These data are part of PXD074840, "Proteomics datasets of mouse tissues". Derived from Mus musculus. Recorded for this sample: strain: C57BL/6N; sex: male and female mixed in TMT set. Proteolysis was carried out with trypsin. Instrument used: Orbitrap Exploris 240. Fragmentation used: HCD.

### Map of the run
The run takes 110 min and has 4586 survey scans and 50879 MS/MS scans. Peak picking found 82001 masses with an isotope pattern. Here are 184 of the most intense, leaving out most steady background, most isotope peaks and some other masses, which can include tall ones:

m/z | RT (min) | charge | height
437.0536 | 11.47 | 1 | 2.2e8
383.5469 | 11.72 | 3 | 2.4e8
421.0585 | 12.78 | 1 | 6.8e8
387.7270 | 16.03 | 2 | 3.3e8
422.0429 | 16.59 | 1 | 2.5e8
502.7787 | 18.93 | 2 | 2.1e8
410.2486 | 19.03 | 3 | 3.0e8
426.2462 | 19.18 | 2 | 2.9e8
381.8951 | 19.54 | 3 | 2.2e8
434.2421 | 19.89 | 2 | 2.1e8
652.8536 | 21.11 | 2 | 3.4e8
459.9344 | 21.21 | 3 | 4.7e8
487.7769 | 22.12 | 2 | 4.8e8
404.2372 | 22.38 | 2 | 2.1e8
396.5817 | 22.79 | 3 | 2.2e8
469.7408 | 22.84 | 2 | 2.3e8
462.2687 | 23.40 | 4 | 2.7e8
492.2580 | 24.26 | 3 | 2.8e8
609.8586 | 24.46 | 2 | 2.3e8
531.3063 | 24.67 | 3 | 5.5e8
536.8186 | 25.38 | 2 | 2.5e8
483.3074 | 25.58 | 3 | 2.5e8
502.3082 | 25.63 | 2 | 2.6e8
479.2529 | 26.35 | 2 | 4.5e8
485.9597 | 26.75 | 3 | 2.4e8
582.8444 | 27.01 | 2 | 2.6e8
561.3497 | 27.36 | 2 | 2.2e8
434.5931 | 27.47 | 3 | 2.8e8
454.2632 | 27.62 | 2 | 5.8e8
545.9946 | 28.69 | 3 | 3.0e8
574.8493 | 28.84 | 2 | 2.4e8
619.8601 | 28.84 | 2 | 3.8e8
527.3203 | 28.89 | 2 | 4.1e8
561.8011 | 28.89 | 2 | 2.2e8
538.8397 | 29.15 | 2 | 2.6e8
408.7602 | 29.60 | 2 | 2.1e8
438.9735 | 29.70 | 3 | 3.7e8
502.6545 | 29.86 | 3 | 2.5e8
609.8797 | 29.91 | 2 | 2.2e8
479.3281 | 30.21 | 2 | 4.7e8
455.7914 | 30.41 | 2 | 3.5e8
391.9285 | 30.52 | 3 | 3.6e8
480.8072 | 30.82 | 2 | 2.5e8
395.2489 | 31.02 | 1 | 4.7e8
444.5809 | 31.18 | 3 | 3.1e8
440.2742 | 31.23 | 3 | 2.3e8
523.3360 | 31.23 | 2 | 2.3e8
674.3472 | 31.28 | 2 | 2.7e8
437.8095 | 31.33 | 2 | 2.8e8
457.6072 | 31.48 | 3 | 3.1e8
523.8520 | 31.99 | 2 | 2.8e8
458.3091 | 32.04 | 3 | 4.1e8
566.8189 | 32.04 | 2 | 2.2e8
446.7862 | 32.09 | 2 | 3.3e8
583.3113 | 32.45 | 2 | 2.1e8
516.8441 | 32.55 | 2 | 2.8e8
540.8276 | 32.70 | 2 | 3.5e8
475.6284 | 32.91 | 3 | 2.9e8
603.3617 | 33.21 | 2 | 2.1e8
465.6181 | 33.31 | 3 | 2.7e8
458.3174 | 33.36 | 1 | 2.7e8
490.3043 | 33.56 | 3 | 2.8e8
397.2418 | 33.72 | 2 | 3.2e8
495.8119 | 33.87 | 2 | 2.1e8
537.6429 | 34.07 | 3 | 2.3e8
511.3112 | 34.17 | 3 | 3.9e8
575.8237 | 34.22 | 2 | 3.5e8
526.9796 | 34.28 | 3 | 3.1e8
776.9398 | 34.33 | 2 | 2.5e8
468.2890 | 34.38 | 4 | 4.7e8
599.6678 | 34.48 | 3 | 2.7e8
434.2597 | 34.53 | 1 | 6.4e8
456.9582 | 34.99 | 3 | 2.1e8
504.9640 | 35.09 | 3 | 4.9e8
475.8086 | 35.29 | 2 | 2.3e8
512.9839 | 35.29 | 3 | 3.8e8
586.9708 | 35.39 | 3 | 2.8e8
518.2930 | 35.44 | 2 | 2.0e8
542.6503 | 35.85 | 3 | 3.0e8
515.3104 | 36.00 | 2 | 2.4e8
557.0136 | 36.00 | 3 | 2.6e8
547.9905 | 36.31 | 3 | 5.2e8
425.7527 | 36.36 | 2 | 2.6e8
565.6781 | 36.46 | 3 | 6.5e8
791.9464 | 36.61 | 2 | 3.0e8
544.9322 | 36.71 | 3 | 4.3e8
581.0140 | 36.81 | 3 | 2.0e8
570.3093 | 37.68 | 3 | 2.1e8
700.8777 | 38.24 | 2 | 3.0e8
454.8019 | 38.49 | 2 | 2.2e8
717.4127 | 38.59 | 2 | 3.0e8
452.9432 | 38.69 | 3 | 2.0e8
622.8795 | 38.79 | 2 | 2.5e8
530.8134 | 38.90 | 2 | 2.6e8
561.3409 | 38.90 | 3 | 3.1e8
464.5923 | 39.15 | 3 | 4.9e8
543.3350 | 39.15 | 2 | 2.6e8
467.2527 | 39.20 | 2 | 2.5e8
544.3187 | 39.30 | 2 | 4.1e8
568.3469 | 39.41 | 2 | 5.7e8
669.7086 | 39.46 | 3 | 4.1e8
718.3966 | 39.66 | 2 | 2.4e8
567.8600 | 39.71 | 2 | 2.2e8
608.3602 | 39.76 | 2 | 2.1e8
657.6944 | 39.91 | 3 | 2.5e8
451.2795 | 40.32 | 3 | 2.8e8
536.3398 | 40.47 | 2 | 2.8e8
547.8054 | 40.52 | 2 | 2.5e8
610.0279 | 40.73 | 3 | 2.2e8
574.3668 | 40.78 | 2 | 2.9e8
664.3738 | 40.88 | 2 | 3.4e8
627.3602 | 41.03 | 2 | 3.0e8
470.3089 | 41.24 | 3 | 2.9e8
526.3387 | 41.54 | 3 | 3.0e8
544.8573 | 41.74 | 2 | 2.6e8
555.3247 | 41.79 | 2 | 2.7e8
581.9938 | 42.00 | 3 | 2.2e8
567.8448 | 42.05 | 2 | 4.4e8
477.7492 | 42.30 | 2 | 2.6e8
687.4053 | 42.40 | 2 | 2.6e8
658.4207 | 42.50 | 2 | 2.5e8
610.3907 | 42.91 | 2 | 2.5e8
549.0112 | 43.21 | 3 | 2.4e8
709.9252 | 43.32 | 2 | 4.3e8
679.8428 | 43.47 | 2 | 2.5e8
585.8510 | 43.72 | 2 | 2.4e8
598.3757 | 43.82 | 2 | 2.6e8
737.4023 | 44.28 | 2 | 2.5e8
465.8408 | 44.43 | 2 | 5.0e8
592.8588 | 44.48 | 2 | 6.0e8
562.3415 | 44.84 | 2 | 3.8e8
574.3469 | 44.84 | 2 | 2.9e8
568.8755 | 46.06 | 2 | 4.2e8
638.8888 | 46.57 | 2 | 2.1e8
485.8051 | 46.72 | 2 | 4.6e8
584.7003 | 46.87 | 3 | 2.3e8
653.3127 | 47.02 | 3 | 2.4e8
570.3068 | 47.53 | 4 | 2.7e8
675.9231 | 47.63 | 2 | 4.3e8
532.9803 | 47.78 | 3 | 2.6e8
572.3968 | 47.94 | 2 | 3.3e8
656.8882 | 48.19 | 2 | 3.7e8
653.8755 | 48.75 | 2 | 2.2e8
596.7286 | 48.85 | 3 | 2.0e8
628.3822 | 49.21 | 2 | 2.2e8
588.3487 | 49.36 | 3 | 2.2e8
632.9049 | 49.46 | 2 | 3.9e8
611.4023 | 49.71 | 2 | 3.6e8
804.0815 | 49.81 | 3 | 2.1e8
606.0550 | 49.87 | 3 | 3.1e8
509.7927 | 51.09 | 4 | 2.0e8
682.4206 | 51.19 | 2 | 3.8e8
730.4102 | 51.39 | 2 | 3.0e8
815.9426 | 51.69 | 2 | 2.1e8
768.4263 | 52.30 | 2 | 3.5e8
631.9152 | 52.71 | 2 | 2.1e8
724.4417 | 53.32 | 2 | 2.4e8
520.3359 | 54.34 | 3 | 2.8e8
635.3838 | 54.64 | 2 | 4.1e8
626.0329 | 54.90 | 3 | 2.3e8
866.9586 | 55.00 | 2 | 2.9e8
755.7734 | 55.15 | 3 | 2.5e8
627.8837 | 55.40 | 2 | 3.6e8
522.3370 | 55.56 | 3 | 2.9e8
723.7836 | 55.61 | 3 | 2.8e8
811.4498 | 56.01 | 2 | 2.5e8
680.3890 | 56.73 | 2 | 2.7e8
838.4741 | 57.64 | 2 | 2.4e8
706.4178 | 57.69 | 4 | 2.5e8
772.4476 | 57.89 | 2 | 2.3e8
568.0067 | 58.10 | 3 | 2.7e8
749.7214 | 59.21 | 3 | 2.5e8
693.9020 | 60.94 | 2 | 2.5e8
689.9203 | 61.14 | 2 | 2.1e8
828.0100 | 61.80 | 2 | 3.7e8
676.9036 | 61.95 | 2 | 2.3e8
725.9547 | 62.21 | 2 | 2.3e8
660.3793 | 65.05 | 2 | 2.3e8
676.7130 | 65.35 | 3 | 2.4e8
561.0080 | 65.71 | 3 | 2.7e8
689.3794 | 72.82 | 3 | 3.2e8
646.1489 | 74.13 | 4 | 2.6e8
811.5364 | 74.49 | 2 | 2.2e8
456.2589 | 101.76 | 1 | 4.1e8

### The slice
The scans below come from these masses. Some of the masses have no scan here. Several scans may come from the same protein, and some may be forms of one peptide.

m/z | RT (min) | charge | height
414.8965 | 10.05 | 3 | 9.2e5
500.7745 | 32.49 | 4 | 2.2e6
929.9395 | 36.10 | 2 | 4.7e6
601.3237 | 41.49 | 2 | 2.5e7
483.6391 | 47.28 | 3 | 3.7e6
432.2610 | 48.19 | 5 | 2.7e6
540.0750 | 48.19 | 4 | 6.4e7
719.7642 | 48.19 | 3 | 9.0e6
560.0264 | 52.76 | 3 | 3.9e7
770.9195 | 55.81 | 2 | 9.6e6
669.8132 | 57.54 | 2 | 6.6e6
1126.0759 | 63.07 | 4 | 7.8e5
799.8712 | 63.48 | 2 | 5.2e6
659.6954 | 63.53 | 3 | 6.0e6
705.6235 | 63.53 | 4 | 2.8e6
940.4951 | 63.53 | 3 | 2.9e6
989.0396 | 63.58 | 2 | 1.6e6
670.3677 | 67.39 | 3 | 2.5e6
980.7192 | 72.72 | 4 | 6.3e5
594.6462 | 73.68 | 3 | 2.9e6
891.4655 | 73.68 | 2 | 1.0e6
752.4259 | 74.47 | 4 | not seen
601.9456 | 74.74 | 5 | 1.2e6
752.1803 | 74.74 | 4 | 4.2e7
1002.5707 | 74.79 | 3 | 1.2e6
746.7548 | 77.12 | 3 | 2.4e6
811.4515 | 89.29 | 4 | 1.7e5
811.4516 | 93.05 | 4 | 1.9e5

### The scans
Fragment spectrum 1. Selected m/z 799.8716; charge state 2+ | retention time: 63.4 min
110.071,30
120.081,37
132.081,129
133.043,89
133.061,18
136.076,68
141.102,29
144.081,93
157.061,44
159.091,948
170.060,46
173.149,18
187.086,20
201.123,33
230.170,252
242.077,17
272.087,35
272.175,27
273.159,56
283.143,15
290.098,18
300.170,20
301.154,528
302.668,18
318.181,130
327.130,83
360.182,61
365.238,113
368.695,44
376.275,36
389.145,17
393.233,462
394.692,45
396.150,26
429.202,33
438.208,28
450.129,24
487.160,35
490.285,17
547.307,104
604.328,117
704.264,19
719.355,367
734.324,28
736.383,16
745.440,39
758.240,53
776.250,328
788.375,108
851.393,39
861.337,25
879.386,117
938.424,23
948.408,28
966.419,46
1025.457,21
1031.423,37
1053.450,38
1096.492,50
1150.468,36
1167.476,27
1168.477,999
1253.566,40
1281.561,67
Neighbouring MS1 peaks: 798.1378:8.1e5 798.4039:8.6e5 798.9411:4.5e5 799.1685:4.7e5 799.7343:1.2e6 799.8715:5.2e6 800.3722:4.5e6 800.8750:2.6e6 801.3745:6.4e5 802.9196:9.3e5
Peak annotations: 1168.48 -> b9, 159.09 -> immonium W, 393.23 -> b1, 719.36 -> b5, 230.17 -> whole tag, 318.18 -> y2, 604.33 -> b4, 879.39 -> b6, 365.24 -> a1, 547.31 -> b3, 133.04 -> immonium C(cam), 327.13 -> int. PGGD, 136.08 -> immonium Y, 1281.56 -> b10, 966.42 -> b7, 1253.57 -> a10, 851.39 -> a6, 1053.45 -> b8, 1150.47 -> b9-H2O, 487.16 -> int. PGGDC(+57.02), 272.09 -> int. SSD-H2O, 948.41 -> b7-H2O, 450.13 -> int. DC(+57.02)SS, 938.42 -> a7, 1025.46 -> a8, 300.17 -> y2-H2O, 290.10 -> int. SSD, 490.29 -> b2
Best match: (+229.16)-YPGGDC(+57.02)SSDIWI (prob. 0.99)
Source protein: Methanethiol oxidase (Selenbp1, P17563) (or a close relative)

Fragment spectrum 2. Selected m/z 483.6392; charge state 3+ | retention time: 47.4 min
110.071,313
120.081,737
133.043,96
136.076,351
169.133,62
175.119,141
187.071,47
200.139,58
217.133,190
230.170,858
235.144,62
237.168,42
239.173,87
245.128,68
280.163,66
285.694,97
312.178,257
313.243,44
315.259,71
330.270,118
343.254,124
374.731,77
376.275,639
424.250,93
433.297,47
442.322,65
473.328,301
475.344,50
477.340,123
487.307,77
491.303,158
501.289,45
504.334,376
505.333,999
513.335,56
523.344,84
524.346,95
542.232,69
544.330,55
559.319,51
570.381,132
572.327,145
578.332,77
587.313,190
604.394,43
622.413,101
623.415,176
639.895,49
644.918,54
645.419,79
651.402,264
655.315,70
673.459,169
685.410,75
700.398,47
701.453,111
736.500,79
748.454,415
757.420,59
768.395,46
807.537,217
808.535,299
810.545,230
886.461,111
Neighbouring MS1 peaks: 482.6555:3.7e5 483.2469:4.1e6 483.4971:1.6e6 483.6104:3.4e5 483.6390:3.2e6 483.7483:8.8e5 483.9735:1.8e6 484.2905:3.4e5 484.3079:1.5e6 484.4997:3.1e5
Peak annotations: 505.33 -> b2, 230.17 -> whole tag, 120.08 -> immonium F, 376.28 -> y1, 748.45 -> y4, 504.33 -> y2, 651.40 -> y3, 673.46 -> a4, 477.34 -> a2, 330.27 -> a1, 701.45 -> b4, 487.31 -> y2-NH3, 374.73 -> y4(2+)
Best match: K(+229.16)FPVPFQK(+229.16) (prob. 0.75) / (+229.16)-KFPVPFQK(+229.16) (prob. 0.10)
The peaks do not settle the modification site.
Source protein: UDP-glucuronosyltransferase 1A1 (Ugt1a1, Q63886)

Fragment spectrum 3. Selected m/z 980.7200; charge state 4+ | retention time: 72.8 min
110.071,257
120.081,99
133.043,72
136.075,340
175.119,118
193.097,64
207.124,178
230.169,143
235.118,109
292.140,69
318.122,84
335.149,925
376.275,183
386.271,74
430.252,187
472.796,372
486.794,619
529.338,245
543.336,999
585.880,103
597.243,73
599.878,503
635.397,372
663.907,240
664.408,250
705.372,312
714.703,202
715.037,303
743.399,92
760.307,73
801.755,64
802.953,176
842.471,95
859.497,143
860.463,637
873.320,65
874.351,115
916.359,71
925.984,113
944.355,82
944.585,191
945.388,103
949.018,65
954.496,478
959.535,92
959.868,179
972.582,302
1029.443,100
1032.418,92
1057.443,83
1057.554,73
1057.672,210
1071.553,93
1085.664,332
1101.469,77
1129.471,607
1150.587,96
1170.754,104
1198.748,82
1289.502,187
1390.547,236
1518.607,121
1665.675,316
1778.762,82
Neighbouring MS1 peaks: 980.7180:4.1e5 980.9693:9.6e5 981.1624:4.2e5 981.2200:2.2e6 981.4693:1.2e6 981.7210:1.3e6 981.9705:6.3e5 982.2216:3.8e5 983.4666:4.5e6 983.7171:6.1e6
Peak annotations: 543.34 -> b8(2+), 335.15 -> y2, 860.46 -> b14(2+), 486.79 -> b7(2+), 1129.47 -> y9, 599.88 -> b9(2+), 954.50 -> b16(2+), 635.40 -> b10(2+), 136.08 -> immonium Y, 1085.66 -> b8, 1665.68 -> y13, 715.04 -> b18(3+) 13C, 972.58 -> b7, 110.07 -> immonium H, 664.41 -> b11(2+) 13C, 663.91 -> b11(2+), 1390.55 -> y11, 1057.67 -> a8, 714.70 -> b18(3+), 944.59 -> a7, 1289.50 -> y10, 430.25 -> b6(2+), 207.12 -> int. PH-CO, 802.95 -> b13(2+), 230.17 -> whole tag, 859.50 -> b6, 1518.61 -> y12, 175.12 -> y1, 874.35 -> y6, 925.98 -> b15(2+), 235.12 -> int. PH, 1170.75 -> a9, 945.39 -> y7, 120.08 -> immonium F, 842.47 -> b6-NH3, 1071.55 -> b18(2+), 1032.42 -> y8, 318.12 -> y2-NH3, 1198.75 -> b9, 1778.76 -> y14, 386.27 -> b1, 760.31 -> y5, 597.24 -> y4, 133.04 -> immonium C(cam), 292.14 -> int. GPH
Best match: (+229.16)-RPYGVGLLIAGYDDMGPHIFQTC(+57.02)PSANYFDC(+57.02)R (prob. 0.99)
Source protein: Proteasome subunit alpha type-1 (Psma1, Q9R1P4)

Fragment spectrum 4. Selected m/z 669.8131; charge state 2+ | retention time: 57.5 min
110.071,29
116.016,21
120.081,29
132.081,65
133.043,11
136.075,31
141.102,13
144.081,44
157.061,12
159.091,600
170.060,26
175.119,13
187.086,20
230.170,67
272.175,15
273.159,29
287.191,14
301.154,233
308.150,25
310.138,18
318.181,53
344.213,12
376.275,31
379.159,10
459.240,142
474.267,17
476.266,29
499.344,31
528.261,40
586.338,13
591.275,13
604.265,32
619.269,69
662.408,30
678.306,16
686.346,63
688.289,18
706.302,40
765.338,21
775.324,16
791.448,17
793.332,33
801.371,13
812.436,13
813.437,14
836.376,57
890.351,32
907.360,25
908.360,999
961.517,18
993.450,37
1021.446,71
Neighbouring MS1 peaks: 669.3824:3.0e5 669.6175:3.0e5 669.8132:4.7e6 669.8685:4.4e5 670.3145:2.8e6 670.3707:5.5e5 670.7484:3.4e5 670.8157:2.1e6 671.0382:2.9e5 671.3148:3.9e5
Relative to scan 1, the neutral mass is about 260.12 Da lighter. Shared peaks include that scan's y2. Shifted by that mass: that scan's b3 to 287.19 (b1 here), b4 to 344.21 (b2 here), b5 to 459.24 (b3 here), b6 to 619.27 (b4 here), b7 to 706.30 (b5 here).
Peak annotations: 908.36 -> b7, 159.09 -> immonium W, 459.24 -> b3, 1021.45 -> b8, 619.27 -> b4, 230.17 -> whole tag, 318.18 -> y2, 706.30 -> b5, 993.45 -> a8, 793.33 -> b6, 890.35 -> b7-H2O, 765.34 -> a6, 688.29 -> b5-H2O, 775.32 -> b6-H2O, 678.31 -> a5, 287.19 -> b1, 591.28 -> a4, 344.21 -> b2, 133.04 -> immonium C(cam)
Best match: (+229.16)-GGDC(+57.02)SSDIWI (prob. 0.99)
Source protein: Methanethiol oxidase (Selenbp1, P17563) (or a close relative)

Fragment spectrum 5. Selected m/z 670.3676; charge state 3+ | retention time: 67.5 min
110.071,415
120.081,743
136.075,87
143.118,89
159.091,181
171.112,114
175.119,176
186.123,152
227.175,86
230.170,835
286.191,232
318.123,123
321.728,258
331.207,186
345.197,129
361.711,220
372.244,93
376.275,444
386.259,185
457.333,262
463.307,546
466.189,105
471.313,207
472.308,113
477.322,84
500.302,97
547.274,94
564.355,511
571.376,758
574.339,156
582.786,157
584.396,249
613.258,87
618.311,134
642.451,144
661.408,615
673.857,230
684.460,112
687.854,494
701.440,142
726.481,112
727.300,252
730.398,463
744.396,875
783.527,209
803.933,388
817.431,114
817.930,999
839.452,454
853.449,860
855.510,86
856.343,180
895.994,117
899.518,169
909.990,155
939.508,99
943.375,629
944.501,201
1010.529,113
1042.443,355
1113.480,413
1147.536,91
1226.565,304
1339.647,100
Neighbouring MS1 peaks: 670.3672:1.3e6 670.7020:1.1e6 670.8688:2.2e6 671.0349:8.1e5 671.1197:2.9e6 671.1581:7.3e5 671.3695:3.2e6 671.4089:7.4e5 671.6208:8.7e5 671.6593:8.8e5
Peak annotations: 230.17 -> whole tag, 571.38 -> b3, 120.08 -> immonium F, 943.38 -> y7, 1113.48 -> y9, 1042.44 -> y8, 1226.57 -> y10, 457.33 -> b2, 727.30 -> y5, 286.19 -> b3(2+), 783.53 -> b5, 856.34 -> y6, 175.12 -> y1, 318.12 -> y2-NH3, 684.46 -> int. K(+229.16)NVL, 466.19 -> y3, 1339.65 -> y11, 613.26 -> y4
Best match: VK(+229.16)NVLLAVSENFMC(+57.02)R (prob. 0.99)
Source protein: UDP-glucuronosyltransferase 1A1 (Ugt1a1, Q63886)

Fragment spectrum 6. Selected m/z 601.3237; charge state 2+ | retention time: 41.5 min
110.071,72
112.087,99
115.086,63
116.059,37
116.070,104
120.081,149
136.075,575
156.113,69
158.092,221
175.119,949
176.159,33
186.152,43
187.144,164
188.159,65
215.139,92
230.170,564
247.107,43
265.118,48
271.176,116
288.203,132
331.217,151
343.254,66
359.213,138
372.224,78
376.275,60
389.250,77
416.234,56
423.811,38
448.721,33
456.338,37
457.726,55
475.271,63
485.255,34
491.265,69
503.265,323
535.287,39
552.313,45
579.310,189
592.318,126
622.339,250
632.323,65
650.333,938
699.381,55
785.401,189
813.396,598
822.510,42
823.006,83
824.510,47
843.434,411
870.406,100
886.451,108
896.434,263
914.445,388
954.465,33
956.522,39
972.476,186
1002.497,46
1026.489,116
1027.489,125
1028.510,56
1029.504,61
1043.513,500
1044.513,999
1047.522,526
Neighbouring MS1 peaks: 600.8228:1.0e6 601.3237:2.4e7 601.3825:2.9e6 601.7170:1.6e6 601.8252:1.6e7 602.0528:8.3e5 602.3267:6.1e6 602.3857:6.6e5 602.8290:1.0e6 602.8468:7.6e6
Peak annotations: 175.12 -> y1, 650.33 -> b4, 813.40 -> b5, 136.08 -> immonium Y, 230.17 -> whole tag, 843.43 -> y7, 914.45 -> b6, 503.27 -> b3, 896.43 -> b6-H2O, 622.34 -> a4, 158.09 -> y1-NH3, 785.40 -> a5, 187.14 -> int. TL-CO, 331.22 -> a1, 120.08 -> immonium F, 359.21 -> b1, 288.20 -> y2, 592.32 -> precursor-H2O(2+), 271.18 -> y2-NH3, 886.45 -> a6, 112.09 -> immonium R-NH3, 215.14 -> int. TL, 372.22 -> y3-NH3, 389.25 -> y3, 632.32 -> b4-H2O, 475.27 -> a3, 416.23 -> b2, 699.38 -> y5, 265.12 -> int. YT, 552.31 -> y4, 247.11 -> int. YT-H2O, 535.29 -> y4-NH3, 485.26 -> b3-H2O
Best match: (+229.16)-EGSFYTLR (prob. 0.99)
Source protein: UDP-glucuronosyltransferase 1A1 (Ugt1a1, Q63886)

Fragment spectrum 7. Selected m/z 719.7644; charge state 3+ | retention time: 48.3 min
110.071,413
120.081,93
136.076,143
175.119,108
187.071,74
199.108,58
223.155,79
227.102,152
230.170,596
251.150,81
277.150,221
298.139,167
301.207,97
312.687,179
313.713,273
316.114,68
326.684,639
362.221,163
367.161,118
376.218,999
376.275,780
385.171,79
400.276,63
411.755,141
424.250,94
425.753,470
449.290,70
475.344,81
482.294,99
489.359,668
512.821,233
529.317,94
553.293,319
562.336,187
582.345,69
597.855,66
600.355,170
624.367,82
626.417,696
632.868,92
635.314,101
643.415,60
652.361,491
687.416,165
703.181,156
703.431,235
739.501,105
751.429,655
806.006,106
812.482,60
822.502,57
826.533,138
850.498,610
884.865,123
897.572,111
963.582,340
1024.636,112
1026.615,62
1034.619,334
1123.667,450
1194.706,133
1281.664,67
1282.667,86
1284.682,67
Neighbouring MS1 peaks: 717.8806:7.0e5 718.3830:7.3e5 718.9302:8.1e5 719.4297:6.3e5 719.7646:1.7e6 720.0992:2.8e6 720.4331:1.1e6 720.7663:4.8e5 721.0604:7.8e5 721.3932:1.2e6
Peak annotations: 376.22 -> b5(2+), 376.28 -> y1, 626.42 -> y3, 489.36 -> y2, 751.43 -> b5, 326.68 -> b4(2+), 850.50 -> b6, 230.17 -> whole tag, 652.36 -> b4, 425.75 -> b6(2+), 1123.67 -> y8, 110.07 -> immonium H, 963.58 -> b7, 1034.62 -> b8, 553.29 -> b3, 313.71 -> y3(2+), 277.15 -> b3(2+), 562.34 -> y8(2+), 298.14 -> int. APE, 227.10 -> int. PE, 826.53 -> y5, 1194.71 -> y9, 897.57 -> y6, 739.50 -> y4, 635.31 -> int. PEASIH, 482.29 -> b7(2+), 424.25 -> b2, 624.37 -> a4, 251.15 -> int. IH, 223.16 -> int. IH-CO, 385.17 -> int. PEAS, 449.29 -> y6(2+), 597.86 -> y9(2+), 1026.62 -> y7, 199.11 -> int. PE-CO, 822.50 -> a6
Best match: (+229.16)-GHEVVVIAPEASIHIK(+229.16) (prob. 0.99)
Source protein: UDP-glucuronosyltransferase 1A1 (Ugt1a1, Q63886)

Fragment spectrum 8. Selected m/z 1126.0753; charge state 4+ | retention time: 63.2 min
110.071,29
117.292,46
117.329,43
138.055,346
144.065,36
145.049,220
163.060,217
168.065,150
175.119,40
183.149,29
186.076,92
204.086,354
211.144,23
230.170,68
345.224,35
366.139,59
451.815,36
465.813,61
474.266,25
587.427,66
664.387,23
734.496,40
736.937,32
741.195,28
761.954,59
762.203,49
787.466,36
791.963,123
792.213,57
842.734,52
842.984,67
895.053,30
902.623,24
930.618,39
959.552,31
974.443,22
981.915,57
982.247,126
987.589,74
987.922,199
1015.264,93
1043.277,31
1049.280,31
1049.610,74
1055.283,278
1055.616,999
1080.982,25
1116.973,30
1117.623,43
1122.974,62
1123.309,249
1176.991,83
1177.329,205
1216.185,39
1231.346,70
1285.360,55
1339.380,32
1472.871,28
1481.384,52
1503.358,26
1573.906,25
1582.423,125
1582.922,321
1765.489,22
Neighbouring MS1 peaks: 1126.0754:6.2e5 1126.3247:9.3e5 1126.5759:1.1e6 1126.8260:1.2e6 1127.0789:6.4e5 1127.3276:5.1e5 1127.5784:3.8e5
Peak annotations: 1055.62 -> Y1(3+) 13C, 204.09 -> HexNAc, 138.06 -> HexNAc fragment, 1582.92 -> Y1(2+) 13C, 1055.28 -> Y1(3+), 1177.33 -> Y3(3+) 13C, 987.92 -> Y0(3+) 13C, 168.07 -> HexNAc-2H2O, 1582.42 -> Y1(2+), 186.08 -> HexNAc-H2O, 1176.99 -> Y3(3+), 987.59 -> Y0(3+), 230.17 -> whole tag, 587.43 -> b1, 1122.97 -> Y2(3+), 465.81 -> b4(2+), 366.14 -> HexHexNAc, 734.50 -> b2, 175.12 -> y1, 930.62 -> b4, 787.47 -> y7, 144.07 -> HexNAc fragment, 345.22 -> y3, 959.55 -> y9, 895.05 -> b9(2+), 474.27 -> y4, 902.62 -> a4
Best match: (+229.16)-K(+229.16)FPVPFQK(+229.16)EN(+1540.53)VTATLVELGR (prob. 0.90)
Source protein: UDP-glucuronosyltransferase 1A1 (Ugt1a1, Q63886)

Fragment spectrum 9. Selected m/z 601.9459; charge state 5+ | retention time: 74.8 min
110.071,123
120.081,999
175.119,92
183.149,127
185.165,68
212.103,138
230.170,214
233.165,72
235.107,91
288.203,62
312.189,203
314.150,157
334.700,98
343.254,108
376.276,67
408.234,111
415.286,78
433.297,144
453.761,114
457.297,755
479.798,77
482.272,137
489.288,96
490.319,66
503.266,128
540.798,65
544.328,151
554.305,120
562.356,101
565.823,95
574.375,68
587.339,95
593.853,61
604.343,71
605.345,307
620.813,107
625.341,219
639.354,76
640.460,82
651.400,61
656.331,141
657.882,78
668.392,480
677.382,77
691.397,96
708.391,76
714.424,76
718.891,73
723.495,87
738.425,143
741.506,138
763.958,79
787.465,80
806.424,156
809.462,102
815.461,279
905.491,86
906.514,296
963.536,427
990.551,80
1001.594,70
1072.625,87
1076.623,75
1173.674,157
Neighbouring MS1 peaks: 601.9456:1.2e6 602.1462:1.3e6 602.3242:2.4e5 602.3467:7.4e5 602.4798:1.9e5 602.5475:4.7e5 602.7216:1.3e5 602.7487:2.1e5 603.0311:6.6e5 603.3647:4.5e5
Peak annotations: 120.08 -> immonium F, 457.30 -> b2, 668.39 -> b4, 963.54 -> y9, 906.51 -> y8, 815.46 -> b5, 625.34 -> y5, 230.17 -> whole tag, 1173.67 -> y11, 544.33 -> int. GK(+229.16)E, 738.43 -> y6, 212.10 -> int. NP, 482.27 -> y9(2+), 110.07 -> immonium H, 554.31 -> y4, 453.76 -> y8(2+), 343.25 -> b1, 809.46 -> y7, 562.36 -> int. FGK(+229.16), 691.40 -> int. FGK(+229.16)E, 587.34 -> y11(2+), 175.12 -> y1, 787.47 -> a5, 415.29 -> int. GK(+229.16), 677.38 -> int. DFGK(+229.16), 1076.62 -> y10, 288.20 -> y2
Best match: (+229.16)-LNPNFLVDFGK(+229.16)EPLGPALAHELR (prob. 0.99)
Source protein: Methanethiol oxidase (Selenbp1, P17563) (or a close relative)

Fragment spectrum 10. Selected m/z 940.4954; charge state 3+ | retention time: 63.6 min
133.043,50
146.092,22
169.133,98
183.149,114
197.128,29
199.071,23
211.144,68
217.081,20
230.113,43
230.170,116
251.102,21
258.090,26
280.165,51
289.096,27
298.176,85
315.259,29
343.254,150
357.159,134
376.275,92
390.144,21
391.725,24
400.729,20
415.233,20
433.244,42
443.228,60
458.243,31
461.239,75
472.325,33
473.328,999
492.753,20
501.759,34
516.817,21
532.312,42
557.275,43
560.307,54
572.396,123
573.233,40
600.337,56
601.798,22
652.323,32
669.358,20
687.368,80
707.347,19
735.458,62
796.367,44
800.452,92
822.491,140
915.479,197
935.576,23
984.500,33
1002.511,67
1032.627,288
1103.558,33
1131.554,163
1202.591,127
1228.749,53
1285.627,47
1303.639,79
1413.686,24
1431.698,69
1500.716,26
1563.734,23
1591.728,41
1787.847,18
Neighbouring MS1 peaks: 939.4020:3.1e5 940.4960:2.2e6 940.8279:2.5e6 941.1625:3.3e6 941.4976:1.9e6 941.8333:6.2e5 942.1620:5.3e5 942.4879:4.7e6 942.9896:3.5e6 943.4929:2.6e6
Peak annotations: 473.33 -> y2, 1032.63 -> y7, 915.48 -> b6, 1131.55 -> b8, 343.25 -> b1, 822.49 -> y5, 357.16 -> int. C(+57.02)PV, 1202.59 -> b9, 572.40 -> y3, 230.17 -> whole tag, 183.15 -> int. PL-CO, 169.13 -> int. PV-CO, 800.45 -> b5, 376.28 -> y1, 298.18 -> int. PLS, 687.37 -> b4, 1303.64 -> b10, 461.24 -> int. PLSY, 1431.70 -> b11, 211.14 -> int. PL, 1002.51 -> b7, 735.46 -> y4, 600.34 -> b3, 560.31 -> int. PLSYV, 1228.75 -> y9, 280.17 -> int. PLS-H2O, 133.04 -> immonium C(cam), 1285.63 -> b10-H2O, 230.11 -> int. TQ, 1591.73 -> b12, 573.23 -> int. PC(+57.02)SLD, 1103.56 -> a8, 984.50 -> b7-H2O, 197.13 -> int. PV, 315.26 -> a1, 289.10 -> int. QC(+57.02), 258.09 -> int. PC(+57.02), 1413.69 -> b11-H2O, 199.07 -> int. SE-H2O, 1563.73 -> a12, 935.58 -> y6, 516.82 -> y7(2+), 390.14 -> int. TQC(+57.02), 251.10 -> int. SY, 217.08 -> int. SE, 669.36 -> b4-H2O, 1787.85 -> b14
Best match: (+229.16)-LPC(+57.02)SLDSEATQC(+57.02)PVPLSYVPK(+229.16) (prob. 0.99)
Source protein: UDP-glucuronosyltransferase 1A1 (Ugt1a1, Q63886)

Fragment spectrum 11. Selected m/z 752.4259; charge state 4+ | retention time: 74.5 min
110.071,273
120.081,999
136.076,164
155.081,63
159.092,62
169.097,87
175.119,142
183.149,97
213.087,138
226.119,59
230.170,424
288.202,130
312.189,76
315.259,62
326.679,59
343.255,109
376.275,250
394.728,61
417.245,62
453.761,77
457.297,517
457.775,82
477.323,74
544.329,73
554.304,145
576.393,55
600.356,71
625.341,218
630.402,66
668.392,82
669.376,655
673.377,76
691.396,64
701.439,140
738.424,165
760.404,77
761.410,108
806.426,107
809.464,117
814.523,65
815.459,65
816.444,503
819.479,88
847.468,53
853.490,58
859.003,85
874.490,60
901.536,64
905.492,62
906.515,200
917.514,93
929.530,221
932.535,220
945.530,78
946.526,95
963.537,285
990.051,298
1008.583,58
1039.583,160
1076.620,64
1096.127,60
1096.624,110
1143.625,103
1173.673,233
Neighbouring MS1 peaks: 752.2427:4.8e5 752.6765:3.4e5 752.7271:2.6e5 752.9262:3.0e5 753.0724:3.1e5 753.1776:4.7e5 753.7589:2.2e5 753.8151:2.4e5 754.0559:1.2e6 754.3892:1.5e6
Against scan 9, the neutral mass is about 0.98 Da heavier. The peaks in common include that scan's y5, y6, y7, y8, y8(2+), y9, y10 and y11. Shifted by that mass: that scan's b4 to 669.38, b5 to 816.44.
Peak annotations: 120.08 -> immonium F, 669.38 -> b4, 457.30 -> b2, 816.44 -> b5, 230.17 -> whole tag, 990.05 -> y16(2+), 963.54 -> y9, 110.07 -> immonium H, 1173.67 -> y11, 929.53 -> b6, 932.54 -> y15(2+), 625.34 -> y5, 906.52 -> y8, 738.42 -> y6, 1039.58 -> y17(2+), 554.30 -> y4, 175.12 -> y1, 213.09 -> int. PN(+0.98), 288.20 -> y2, 809.46 -> y7, 1096.62 -> y18(2+) 13C, 343.26 -> b1, 1143.63 -> b8, 917.51 -> b12(2+), 169.10 -> int. PA, 859.00 -> y14(2+), 945.53 -> y9-H2O, 453.76 -> y8(2+), 544.33 -> int. GK(+229.16)E, 1076.62 -> y10, 691.40 -> int. FGK(+229.16)E, 901.54 -> a6, 155.08 -> int. GP, 315.26 -> a1, 417.25 -> y3, 1096.13 -> y18(2+), 226.12 -> int. GPA
Best match: (+229.16)-LNPN(+0.98)FLVDFGK(+229.16)EPLGPALAHELR (prob. 0.95)
Source protein: Methanethiol oxidase (Selenbp1, P17563) (or a close relative)

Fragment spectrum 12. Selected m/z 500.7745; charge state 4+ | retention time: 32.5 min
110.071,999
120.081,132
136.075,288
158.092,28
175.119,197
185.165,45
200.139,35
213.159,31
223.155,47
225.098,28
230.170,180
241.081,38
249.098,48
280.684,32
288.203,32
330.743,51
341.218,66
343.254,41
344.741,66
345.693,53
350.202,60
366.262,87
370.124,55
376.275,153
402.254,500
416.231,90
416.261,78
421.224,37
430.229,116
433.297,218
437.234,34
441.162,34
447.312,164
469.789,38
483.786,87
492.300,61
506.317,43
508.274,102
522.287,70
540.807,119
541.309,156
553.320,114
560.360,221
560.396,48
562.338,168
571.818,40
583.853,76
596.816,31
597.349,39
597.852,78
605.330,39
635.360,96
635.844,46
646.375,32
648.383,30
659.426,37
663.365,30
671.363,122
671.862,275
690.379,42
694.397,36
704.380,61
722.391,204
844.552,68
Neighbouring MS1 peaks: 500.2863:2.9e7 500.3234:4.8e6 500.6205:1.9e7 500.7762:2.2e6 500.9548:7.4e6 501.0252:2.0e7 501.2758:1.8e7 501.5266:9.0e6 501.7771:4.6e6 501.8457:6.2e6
Peak annotations: none made
Best match: none found

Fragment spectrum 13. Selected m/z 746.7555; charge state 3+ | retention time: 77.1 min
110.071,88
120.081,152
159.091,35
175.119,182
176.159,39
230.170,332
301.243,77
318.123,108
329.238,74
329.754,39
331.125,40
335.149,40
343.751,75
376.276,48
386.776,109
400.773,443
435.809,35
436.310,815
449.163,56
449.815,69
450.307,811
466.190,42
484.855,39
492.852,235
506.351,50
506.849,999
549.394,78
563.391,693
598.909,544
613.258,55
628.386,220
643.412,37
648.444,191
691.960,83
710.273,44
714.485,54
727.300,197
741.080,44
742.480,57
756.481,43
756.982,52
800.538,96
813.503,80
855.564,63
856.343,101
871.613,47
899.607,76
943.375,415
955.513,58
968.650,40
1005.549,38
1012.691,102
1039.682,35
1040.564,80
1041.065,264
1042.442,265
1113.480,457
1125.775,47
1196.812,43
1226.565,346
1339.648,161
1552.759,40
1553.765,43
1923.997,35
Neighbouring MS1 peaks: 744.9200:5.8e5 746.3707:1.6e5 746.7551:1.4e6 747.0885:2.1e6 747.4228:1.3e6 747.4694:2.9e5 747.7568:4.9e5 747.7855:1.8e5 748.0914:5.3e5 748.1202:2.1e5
Relative to scan 5, the neutral mass is about 229.16 Da heavier. Shared peaks include that scan's y4, y5, y6, y7, y8, y9, y10 and y11. Moved by the same mass, divided by the ion's charge: that scan's b3 to 800.54, b3(2+) to 400.77, b5 to 1012.69.
Peak annotations: 506.85 -> b5(2+), 450.31 -> b4(2+), 563.39 -> b6(2+), 598.91 -> b7(2+), 1113.48 -> y9, 400.77 -> b3(2+), 943.38 -> y7, 1226.57 -> y10, 230.17 -> whole tag, 1042.44 -> y8, 727.30 -> y5, 648.44 -> b8(2+), 175.12 -> y1, 1339.65 -> y11, 120.08 -> immonium F, 318.12 -> y2-NH3, 1012.69 -> b5, 856.34 -> y6, 800.54 -> b3, 691.96 -> b9(2+), 813.50 -> b11(2+), 301.24 -> a1, 899.61 -> b4, 343.75 -> b2(2+), 329.24 -> b1, 955.51 -> y14(2+), 449.16 -> y3-NH3, 613.26 -> y4, 756.98 -> b10(2+) 13C, 871.61 -> a4, 1125.78 -> b6, 710.27 -> y5-NH3, 741.08 -> precursor-NH3(3+), 756.48 -> b10(2+), 1553.77 -> y13 13C, 1196.81 -> b7, 466.19 -> y3, 1552.76 -> y13, 335.15 -> y2, 331.13 -> int. SEN
Best match: (+229.16)-VK(+229.16)NVLLAVSENFMC(+57.02)R (prob. 0.99)
Source protein: UDP-glucuronosyltransferase 1A1 (Ugt1a1, Q63886)

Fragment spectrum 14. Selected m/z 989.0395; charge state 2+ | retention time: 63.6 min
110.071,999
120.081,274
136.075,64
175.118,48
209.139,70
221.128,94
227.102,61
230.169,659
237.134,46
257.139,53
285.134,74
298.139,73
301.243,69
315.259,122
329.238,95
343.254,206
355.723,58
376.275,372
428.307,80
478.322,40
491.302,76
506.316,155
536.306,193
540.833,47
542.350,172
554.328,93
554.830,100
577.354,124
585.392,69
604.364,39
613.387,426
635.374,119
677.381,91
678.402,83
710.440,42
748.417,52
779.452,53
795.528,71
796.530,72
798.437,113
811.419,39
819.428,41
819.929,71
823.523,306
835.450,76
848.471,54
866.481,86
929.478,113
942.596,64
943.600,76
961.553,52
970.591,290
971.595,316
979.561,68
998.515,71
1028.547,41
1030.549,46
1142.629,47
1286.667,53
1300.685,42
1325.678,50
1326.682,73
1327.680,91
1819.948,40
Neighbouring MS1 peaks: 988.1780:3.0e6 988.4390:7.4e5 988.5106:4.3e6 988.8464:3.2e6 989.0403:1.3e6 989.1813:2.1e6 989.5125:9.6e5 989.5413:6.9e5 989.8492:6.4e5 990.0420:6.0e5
Peak annotations: 230.17 -> whole tag, 376.28 -> y1, 343.25 -> b1, 506.32 -> b2, 577.35 -> b3, 315.26 -> a1, 677.38 -> y3, 866.48 -> b6, 678.40 -> b4, 491.30 -> y2, 835.45 -> y5, 998.52 -> y6, 979.56 -> b7, 136.08 -> immonium Y, 848.47 -> b6-H2O, 779.45 -> b5, 961.55 -> b7-H2O, 748.42 -> y4, 1142.63 -> b8, 1300.69 -> b10, 478.32 -> a2
Best match: (+229.16)-LYATTSLYSAWDK(+229.16) (prob. 0.99)
Source protein: Methanethiol oxidase (Selenbp1, P17563)
Probably co-isolated: (+229.16)-VVNAPIFHVNSDDPEAVMYVC(+57.02)K(+229.16) [z=3] - 428.31 -> b2, 536.31 -> y2, 542.35 -> b3, 613.39 -> b4, 635.37 -> y3, 710.44 -> b5, 798.44 -> y4, 823.52 -> b6, 929.48 -> y5, 970.59 -> b7, 1028.55 -> y6, 1325.68 -> y9

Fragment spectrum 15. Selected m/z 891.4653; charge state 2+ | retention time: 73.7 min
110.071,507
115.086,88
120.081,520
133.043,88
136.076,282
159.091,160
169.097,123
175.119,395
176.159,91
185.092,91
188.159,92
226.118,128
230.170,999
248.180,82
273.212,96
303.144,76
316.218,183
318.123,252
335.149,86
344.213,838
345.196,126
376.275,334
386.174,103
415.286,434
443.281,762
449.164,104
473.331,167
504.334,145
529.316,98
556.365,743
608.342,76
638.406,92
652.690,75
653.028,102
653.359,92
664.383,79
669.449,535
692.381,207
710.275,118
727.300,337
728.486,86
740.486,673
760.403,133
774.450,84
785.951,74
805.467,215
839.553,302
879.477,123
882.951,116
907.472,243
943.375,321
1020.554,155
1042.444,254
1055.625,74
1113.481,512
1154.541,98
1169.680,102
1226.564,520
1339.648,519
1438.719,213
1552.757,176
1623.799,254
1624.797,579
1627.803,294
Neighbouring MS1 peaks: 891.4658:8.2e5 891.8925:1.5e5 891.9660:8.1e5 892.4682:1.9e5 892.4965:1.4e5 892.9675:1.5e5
Compared with scan 5, this peptide measures about 227.16 Da lighter. Recurring here: scan 5's y1, y5, y7, y8, y9, y10 and y11. Moved by the same mass: that scan's b3 to 344.21 (b1 here), b5 to 556.37 (b3 here).
Peak annotations: 230.17 -> whole tag, 344.21 -> b1, 443.28 -> b2, 556.37 -> b3, 740.49 -> b5, 669.45 -> b4, 120.08 -> immonium F, 1226.56 -> y10, 1339.65 -> y11, 1113.48 -> y9, 415.29 -> a2, 175.12 -> y1, 727.30 -> y5, 943.38 -> y7, 839.55 -> b6, 1042.44 -> y8, 318.12 -> y2-NH3, 1438.72 -> y12, 316.22 -> a1, 710.28 -> y5-NH3, 882.95 -> precursor-NH3(2+), 449.16 -> y3-NH3, 1169.68 -> b9, 133.04 -> immonium C(cam), 335.15 -> y2, 1055.63 -> b8
Best match: (+229.16)-NVLLAVSENFMC(+57.02)R (prob. 0.99)
Source protein: UDP-glucuronosyltransferase 1A1 (Ugt1a1, Q63886)

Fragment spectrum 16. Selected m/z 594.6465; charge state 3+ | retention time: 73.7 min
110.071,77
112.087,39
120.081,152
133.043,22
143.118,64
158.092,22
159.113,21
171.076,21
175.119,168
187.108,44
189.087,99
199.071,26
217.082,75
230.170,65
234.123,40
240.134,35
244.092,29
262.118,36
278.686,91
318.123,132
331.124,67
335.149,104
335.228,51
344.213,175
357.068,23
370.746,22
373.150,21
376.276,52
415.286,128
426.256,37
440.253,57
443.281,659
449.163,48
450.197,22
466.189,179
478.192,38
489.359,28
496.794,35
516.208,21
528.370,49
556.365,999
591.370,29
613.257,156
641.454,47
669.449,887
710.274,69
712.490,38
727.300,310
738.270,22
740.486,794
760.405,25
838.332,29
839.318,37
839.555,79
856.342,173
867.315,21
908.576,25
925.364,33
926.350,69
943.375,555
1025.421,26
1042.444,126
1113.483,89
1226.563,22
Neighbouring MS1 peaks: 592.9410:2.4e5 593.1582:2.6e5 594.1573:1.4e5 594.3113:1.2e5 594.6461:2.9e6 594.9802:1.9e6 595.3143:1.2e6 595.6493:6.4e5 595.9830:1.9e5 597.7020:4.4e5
The same neutral mass as scan 15, at another charge and at about the same time. The peaks in common include scan 15's b6, y1, y2, y5, y7, y8, y9 and y10.
Peak annotations: 556.37 -> b3, 669.45 -> b4, 740.49 -> b5, 443.28 -> b2, 943.38 -> y7, 727.30 -> y5, 466.19 -> y3, 344.21 -> b1, 856.34 -> y6, 175.12 -> y1, 613.26 -> y4, 120.08 -> immonium F, 318.12 -> y2-NH3, 415.29 -> a2, 1042.44 -> y8, 335.15 -> y2, 189.09 -> int. SE-CO, 1113.48 -> y9, 839.56 -> b6, 217.08 -> int. SE, 710.27 -> y5-NH3, 926.35 -> y7-NH3, 331.12 -> int. SEN, 230.17 -> whole tag, 528.37 -> a3, 449.16 -> y3-NH3, 641.45 -> a4, 187.11 -> int. VS, 234.12 -> int. NF-CO, 112.09 -> immonium R-NH3, 478.19 -> int. SENF, 712.49 -> a5, 426.26 -> b2-NH3, 839.32 -> y6-NH3, 262.12 -> int. NF, 925.36 -> y7-H2O, 244.09 -> int. EN, 838.33 -> y6-H2O, 199.07 -> int. SE-H2O, 1025.42 -> y8-NH3, 908.58 -> b7-H2O, 133.04 -> immonium C(cam), 1226.56 -> y10, 158.09 -> y1-NH3, 159.11 -> int. VS-CO
Best match: (+229.16)-NVLLAVSENFMC(+57.02)R (prob. 0.99)
Source protein: UDP-glucuronosyltransferase 1A1 (Ugt1a1, Q63886)

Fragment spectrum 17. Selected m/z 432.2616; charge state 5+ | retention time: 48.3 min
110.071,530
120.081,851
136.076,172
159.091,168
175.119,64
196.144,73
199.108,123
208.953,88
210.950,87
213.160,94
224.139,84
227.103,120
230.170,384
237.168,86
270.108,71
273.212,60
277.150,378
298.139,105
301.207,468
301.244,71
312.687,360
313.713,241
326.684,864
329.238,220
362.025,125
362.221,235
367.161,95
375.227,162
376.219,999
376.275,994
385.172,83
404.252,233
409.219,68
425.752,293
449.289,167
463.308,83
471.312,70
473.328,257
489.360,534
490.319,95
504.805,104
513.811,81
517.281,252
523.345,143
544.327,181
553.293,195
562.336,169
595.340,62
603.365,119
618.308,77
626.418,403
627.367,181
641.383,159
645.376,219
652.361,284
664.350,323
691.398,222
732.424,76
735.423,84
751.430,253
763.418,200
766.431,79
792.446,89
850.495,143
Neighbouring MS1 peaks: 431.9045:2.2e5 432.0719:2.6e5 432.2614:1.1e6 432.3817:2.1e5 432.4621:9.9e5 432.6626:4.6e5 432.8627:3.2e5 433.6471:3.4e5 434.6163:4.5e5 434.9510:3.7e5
Same neutral mass as scan 7, in a different charge state and at about the same time. The peaks in common include that scan's b6, b6(2+), y1, y2, y3, y3(2+), y6(2+) and y8(2+).
Peak annotations: 376.22 -> b5(2+), 376.28 -> y1, 326.68 -> b4(2+), 489.36 -> y2, 110.07 -> immonium H, 626.42 -> y3, 230.17 -> whole tag, 277.15 -> b3(2+), 425.75 -> b6(2+), 652.36 -> b4, 751.43 -> b5, 313.71 -> y3(2+), 553.29 -> b3, 562.34 -> y8(2+), 449.29 -> y6(2+), 375.23 -> y8(3+), 850.50 -> b6, 199.11 -> int. PE-CO, 227.10 -> int. PE, 298.14 -> int. APE, 504.81 -> y7-H2O(2+), 213.16 -> int. VI, 385.17 -> int. PEAS, 513.81 -> y7(2+), 766.43 -> b13(2+), 409.22 -> int. ASIH
Best match: (+229.16)-GHEVVVIAPEASIHIK(+229.16) (prob. 0.99)
Source protein: UDP-glucuronosyltransferase 1A1 (Ugt1a1, Q63886)

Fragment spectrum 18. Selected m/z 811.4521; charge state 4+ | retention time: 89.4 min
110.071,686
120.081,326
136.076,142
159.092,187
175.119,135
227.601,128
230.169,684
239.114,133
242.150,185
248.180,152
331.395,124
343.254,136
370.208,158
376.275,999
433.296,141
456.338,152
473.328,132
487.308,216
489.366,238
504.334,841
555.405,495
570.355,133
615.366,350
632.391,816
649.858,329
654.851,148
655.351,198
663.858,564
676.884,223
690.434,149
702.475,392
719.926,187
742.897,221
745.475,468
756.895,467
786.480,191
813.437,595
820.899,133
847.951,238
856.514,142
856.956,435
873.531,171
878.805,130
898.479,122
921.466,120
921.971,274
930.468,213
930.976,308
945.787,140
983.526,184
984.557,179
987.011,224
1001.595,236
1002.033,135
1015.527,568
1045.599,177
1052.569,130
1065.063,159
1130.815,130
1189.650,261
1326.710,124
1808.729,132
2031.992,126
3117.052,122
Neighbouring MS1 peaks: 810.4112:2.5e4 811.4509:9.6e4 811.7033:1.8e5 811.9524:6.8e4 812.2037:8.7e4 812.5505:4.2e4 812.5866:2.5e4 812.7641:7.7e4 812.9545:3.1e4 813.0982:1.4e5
Peak annotations: 376.28 -> y1, 504.33 -> y2, 632.39 -> y3, 110.07 -> immonium H, 230.17 -> whole tag, 813.44 -> b12(2+), 1015.53 -> b16(2+), 663.86 -> b10(2+), 555.41 -> b3, 745.48 -> y4, 756.90 -> b11(2+), 856.96 -> b13(2+), 702.48 -> b4, 615.37 -> y3-NH3, 120.08 -> immonium F, 930.98 -> b14(2+) 13C, 1189.65 -> b9, 847.95 -> b13-H2O(2+), 1001.60 -> y6, 987.01 -> b15(2+), 487.31 -> y2-NH3, 930.47 -> b14(2+), 655.35 -> b10-H2O(2+) 13C, 159.09 -> immonium W, 242.15 -> int. IQ, 984.56 -> y6-NH3, 1045.60 -> b7, 873.53 -> y5, 1065.06 -> b17(2+), 370.21 -> int. IQQ, 456.34 -> b2, 654.85 -> b10-H2O(2+), 856.51 -> y5-NH3, 343.25 -> b1, 1326.71 -> b10, 921.47 -> b14-H2O(2+)
Best match: (+229.16)-LLVFPMDGSHWLSM(+15.99)LGVIQQLQQK(+229.16) (prob. 0.99)
Source protein: UDP-glucuronosyltransferase 1A1 (Ugt1a1, Q63886)

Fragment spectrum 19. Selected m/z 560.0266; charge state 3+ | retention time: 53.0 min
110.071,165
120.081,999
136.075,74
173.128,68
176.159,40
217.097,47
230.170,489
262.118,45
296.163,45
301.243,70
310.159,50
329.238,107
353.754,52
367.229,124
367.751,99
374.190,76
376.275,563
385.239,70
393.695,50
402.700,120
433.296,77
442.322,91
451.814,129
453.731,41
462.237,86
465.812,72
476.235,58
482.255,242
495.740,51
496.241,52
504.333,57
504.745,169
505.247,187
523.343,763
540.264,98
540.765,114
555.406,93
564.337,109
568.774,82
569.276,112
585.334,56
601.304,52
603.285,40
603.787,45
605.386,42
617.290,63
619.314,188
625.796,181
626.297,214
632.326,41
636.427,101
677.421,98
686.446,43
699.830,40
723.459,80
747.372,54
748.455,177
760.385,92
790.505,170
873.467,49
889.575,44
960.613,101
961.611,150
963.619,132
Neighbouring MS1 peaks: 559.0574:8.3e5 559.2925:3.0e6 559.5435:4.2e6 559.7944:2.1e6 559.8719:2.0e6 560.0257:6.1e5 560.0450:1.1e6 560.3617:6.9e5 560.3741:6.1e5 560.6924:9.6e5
Peak annotations: 120.08 -> immonium F, 376.28 -> y1, 230.17 -> whole tag, 748.46 -> y4, 367.75 -> b2(2+), 465.81 -> b4(2+), 504.33 -> y2
Best match: (+229.16)-K(+229.16)FPVPFQK(+229.16) (prob. 0.99)
Source protein: UDP-glucuronosyltransferase 1A1 (Ugt1a1, Q63886)

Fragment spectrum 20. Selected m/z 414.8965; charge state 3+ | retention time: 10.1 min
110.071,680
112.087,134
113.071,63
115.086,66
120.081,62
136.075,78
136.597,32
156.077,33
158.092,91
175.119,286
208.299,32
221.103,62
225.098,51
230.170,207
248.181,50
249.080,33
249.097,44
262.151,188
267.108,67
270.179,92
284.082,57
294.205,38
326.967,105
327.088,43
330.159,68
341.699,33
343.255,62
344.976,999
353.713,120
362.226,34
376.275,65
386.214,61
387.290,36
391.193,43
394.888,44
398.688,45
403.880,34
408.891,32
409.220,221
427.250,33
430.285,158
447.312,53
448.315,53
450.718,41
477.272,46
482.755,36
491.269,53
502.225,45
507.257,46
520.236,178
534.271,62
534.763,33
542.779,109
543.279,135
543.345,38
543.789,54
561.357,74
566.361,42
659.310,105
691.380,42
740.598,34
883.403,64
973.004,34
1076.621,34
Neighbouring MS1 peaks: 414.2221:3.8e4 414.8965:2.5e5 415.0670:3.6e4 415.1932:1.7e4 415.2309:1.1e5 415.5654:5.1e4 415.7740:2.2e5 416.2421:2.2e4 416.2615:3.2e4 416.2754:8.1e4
Peak annotations: 110.07 -> immonium H, 175.12 -> y1, 409.22 -> precursor-NH3(3+), 230.17 -> whole tag, 262.15 -> y2, 520.24 -> y4, 430.29 -> b2, 112.09 -> immonium R-NH3, 353.71 -> b4-NH3(2+), 659.31 -> y5-NH3, 158.09 -> y1-NH3, 330.16 -> y5-NH3(2+), 883.40 -> y7-NH3, 343.26 -> b1, 491.27 -> b6(2+), 225.10 -> int. SH, 398.69 -> y6-NH3(2+), 502.23 -> y4-H2O, 391.19 -> y3, 450.72 -> y7(2+), 482.76 -> b6-NH3(2+), 362.23 -> b4(2+), 408.89 -> precursor-H2O(3+)
Best match: (+229.16)-LSHREESR (prob. 0.99)
Source protein: Ras-related protein Rab-18 (Rab18, P35293)

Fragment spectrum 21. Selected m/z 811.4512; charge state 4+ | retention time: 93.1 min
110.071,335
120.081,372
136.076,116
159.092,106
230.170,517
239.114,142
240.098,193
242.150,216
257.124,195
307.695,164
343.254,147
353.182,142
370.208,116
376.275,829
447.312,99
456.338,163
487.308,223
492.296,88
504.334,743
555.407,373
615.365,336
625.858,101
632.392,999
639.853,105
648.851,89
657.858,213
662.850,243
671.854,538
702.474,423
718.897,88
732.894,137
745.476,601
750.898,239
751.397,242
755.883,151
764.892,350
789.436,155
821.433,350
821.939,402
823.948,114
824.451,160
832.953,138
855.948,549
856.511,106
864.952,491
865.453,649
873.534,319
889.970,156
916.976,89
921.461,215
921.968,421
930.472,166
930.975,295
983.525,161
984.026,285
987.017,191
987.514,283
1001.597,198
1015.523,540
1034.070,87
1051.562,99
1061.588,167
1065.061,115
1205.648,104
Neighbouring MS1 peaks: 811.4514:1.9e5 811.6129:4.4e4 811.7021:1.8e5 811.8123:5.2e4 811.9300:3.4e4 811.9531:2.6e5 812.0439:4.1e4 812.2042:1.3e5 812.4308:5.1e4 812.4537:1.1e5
The same precursor as scan 18, but 4 min later. A modification may sit on another residue here, which would move the fragments between the two sites. Shared peaks include scan 18's b16(2+), b17(2+), y1, y2, y3, y4, y5 and y6.
Peak annotations: 632.39 -> y3, 376.28 -> y1, 504.33 -> y2, 865.45 -> b13(2+) 13C, 745.48 -> y4, 855.95 -> b13-H2O(2+), 1015.52 -> b16(2+), 671.85 -> b10(2+), 230.17 -> whole tag, 864.95 -> b13(2+), 702.47 -> b4, 921.97 -> b14-H2O(2+) 13C, 821.94 -> b12(2+) 13C, 555.41 -> b3, 120.08 -> immonium F, 764.89 -> b11(2+), 821.43 -> b12(2+), 615.37 -> y3-NH3, 110.07 -> immonium H, 873.53 -> y5, 930.98 -> b14(2+) 13C, 987.51 -> b15(2+) 13C, 662.85 -> b10-H2O(2+), 487.31 -> y2-NH3, 242.15 -> int. IQ, 921.46 -> b14-H2O(2+), 1001.60 -> y6, 257.12 -> int. QQ, 987.02 -> b15(2+), 1061.59 -> b7, 930.47 -> b14(2+), 456.34 -> b2, 755.88 -> b11-H2O(2+), 343.25 -> b1, 370.21 -> int. IQQ, 1065.06 -> b17(2+), 159.09 -> immonium W, 856.51 -> y5-NH3, 1205.65 -> b9
Best match: (+229.16)-LLVFPM(+15.99)DGSHWLSMLGVIQQLQQK(+229.16) (prob. 0.99)
Source protein: UDP-glucuronosyltransferase 1A1 (Ugt1a1, Q63886)

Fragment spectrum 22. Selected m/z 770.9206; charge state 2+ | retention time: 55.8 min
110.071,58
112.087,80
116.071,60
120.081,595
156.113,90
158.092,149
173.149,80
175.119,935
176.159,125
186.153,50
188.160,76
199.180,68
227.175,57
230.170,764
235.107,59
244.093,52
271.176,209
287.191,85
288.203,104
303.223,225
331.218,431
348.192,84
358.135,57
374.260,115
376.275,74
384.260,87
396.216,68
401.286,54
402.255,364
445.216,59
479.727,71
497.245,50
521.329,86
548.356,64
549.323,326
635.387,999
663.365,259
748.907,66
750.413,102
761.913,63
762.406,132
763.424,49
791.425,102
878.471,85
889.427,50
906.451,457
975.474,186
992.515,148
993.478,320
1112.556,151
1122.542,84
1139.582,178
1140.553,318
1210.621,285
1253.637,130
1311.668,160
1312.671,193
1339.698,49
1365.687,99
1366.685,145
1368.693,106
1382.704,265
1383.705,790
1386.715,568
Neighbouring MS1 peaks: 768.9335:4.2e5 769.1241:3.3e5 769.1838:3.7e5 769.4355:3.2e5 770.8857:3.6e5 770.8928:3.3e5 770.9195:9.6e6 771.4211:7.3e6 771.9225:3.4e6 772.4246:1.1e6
Peak annotations: 635.39 -> y5, 175.12 -> y1, 230.17 -> whole tag, 120.08 -> immonium F, 906.45 -> b6, 331.22 -> b1, 402.26 -> b2, 549.32 -> b3, 993.48 -> b7, 1140.55 -> b8, 1210.62 -> y10, 663.37 -> b4, 303.22 -> a1, 271.18 -> y2-NH3, 975.47 -> b7-H2O, 1139.58 -> y9, 1112.56 -> a8, 158.09 -> y1-NH3, 992.52 -> y8, 762.41 -> precursor-NH3(2+), 1253.64 -> b9, 374.26 -> a2, 288.20 -> y2, 750.41 -> y6, 791.43 -> b5, 384.26 -> y3-NH3, 521.33 -> a3, 878.47 -> y7, 1122.54 -> b8-H2O, 348.19 -> int. SFL, 112.09 -> immonium R-NH3, 199.18 -> int. LL-CO, 548.36 -> y4, 761.91 -> precursor-H2O(2+), 235.11 -> int. SF, 358.14 -> int. NQD, 227.18 -> int. LL, 401.29 -> y3, 244.09 -> int. QD, 889.43 -> b6-NH3
Best match: (+229.16)-TAFNQDSFLLR (prob. 0.99)
Source protein: UDP-glucuronosyltransferase 1A1 (Ugt1a1, Q63886)

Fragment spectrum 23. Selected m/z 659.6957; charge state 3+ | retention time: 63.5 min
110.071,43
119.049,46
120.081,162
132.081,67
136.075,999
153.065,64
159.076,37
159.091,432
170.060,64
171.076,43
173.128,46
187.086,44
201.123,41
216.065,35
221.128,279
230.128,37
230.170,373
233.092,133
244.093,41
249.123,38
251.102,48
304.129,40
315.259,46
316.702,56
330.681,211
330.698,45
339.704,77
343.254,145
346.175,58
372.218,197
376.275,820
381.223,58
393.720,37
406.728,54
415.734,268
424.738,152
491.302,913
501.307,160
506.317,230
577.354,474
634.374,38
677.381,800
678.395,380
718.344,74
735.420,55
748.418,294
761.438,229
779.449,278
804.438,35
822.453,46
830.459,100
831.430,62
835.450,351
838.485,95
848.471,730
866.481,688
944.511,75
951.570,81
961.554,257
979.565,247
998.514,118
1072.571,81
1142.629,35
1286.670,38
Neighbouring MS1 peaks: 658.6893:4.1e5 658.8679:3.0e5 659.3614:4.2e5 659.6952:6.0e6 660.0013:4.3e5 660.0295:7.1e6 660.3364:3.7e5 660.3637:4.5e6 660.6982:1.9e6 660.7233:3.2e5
Same neutral mass as scan 14, in a different charge state and at about the same time. The peaks in common include that scan's b7, b8, y1, y2, y3, y4, y5 and y6.
Peak annotations: 136.08 -> immonium Y, 491.30 -> y2, 376.28 -> y1, 677.38 -> y3, 848.47 -> b6-H2O, 866.48 -> b6, 577.35 -> b3, 159.09 -> immonium W, 678.40 -> b4, 230.17 -> whole tag, 835.45 -> y5, 748.42 -> y4, 779.45 -> b5, 961.55 -> b7-H2O, 979.57 -> b7, 506.32 -> b2, 761.44 -> b5-H2O, 330.68 -> y3-NH3(2+), 343.25 -> b1, 233.09 -> int. YS-H2O, 998.51 -> y6, 838.49 -> a6, 951.57 -> a7, 251.10 -> int. YS, 315.26 -> a1, 173.13 -> int. SL-CO, 201.12 -> int. SL, 159.08 -> int. SA, 1142.63 -> b8
Best match: (+229.16)-LYATTSLYSAWDK(+229.16) (prob. 0.99)
Source protein: Methanethiol oxidase (Selenbp1, P17563)

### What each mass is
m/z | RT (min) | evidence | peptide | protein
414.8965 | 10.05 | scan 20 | (+229.16)-LSHREESR | Rab18
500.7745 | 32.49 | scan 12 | no label | -
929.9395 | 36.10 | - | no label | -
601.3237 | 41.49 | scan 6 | (+229.16)-EGSFYTLR | Ugt1a1
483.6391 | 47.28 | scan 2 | K(+229.16)FPVPFQK(+229.16) (site uncertain) | Ugt1a1
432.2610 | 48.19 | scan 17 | (+229.16)-GHEVVVIAPEASIHIK(+229.16) | Ugt1a1
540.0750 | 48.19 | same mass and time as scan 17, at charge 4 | (+229.16)-GHEVVVIAPEASIHIK(+229.16) | Ugt1a1
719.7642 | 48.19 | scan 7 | (+229.16)-GHEVVVIAPEASIHIK(+229.16) | Ugt1a1
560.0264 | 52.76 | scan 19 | (+229.16)-K(+229.16)FPVPFQK(+229.16) | Ugt1a1
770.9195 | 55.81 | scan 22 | (+229.16)-TAFNQDSFLLR | Ugt1a1
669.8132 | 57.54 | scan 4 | (+229.16)-GGDC(+57.02)SSDIWI | Selenbp1 (or a close relative)
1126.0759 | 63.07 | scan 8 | (+229.16)-K(+229.16)FPVPFQK(+229.16)EN(+1540.53)VTATLVELGR | Ugt1a1
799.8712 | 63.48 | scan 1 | (+229.16)-YPGGDC(+57.02)SSDIWI | Selenbp1 (or a close relative)
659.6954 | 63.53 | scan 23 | (+229.16)-LYATTSLYSAWDK(+229.16) | Selenbp1
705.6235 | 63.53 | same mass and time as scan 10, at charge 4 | (+229.16)-LPC(+57.02)SLDSEATQC(+57.02)PVPLSYVPK(+229.16) | Ugt1a1
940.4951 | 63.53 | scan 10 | (+229.16)-LPC(+57.02)SLDSEATQC(+57.02)PVPLSYVPK(+229.16) | Ugt1a1
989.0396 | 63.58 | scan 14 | (+229.16)-LYATTSLYSAWDK(+229.16) | Selenbp1
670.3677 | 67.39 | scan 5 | VK(+229.16)NVLLAVSENFMC(+57.02)R | Ugt1a1
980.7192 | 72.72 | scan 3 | (+229.16)-RPYGVGLLIAGYDDMGPHIFQTC(+57.02)PSANYFDC(+57.02)R | Psma1
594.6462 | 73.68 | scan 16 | (+229.16)-NVLLAVSENFMC(+57.02)R | Ugt1a1
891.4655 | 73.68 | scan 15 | (+229.16)-NVLLAVSENFMC(+57.02)R | Ugt1a1
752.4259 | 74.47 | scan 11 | (+229.16)-LNPN(+0.98)FLVDFGK(+229.16)EPLGPALAHELR | Selenbp1 (or a close relative)
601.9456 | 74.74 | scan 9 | (+229.16)-LNPNFLVDFGK(+229.16)EPLGPALAHELR | Selenbp1 (or a close relative)
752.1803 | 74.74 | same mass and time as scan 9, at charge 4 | (+229.16)-LNPNFLVDFGK(+229.16)EPLGPALAHELR | Selenbp1 (or a close relative)
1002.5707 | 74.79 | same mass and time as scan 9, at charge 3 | (+229.16)-LNPNFLVDFGK(+229.16)EPLGPALAHELR | Selenbp1 (or a close relative)
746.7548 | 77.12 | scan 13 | (+229.16)-VK(+229.16)NVLLAVSENFMC(+57.02)R | Ugt1a1
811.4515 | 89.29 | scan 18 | (+229.16)-LLVFPMDGSHWLSM(+15.99)LGVIQQLQQK(+229.16) | Ugt1a1
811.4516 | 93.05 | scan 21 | (+229.16)-LLVFPM(+15.99)DGSHWLSMLGVIQQLQQK(+229.16) | Ugt1a1

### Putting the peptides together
- Scans 1, 4, 9, 11, 14 and 23: 4 peptides of Methanethiol oxidase (Selenbp1, P17563). These scans cover residues 399-411 and 438-472 of its 472 residues. 3 of the peptides could also come from a close relative.
- Scans 2, 5, 6, 7, 8, 10, 13, 15, 16, 17, 18, 19, 21 and 22: 9 peptides of UDP-glucuronosyltransferase 1A1 (Ugt1a1, Q63886). These scans cover residues 32-110, 177-197 and 212-226 of its 535 residues.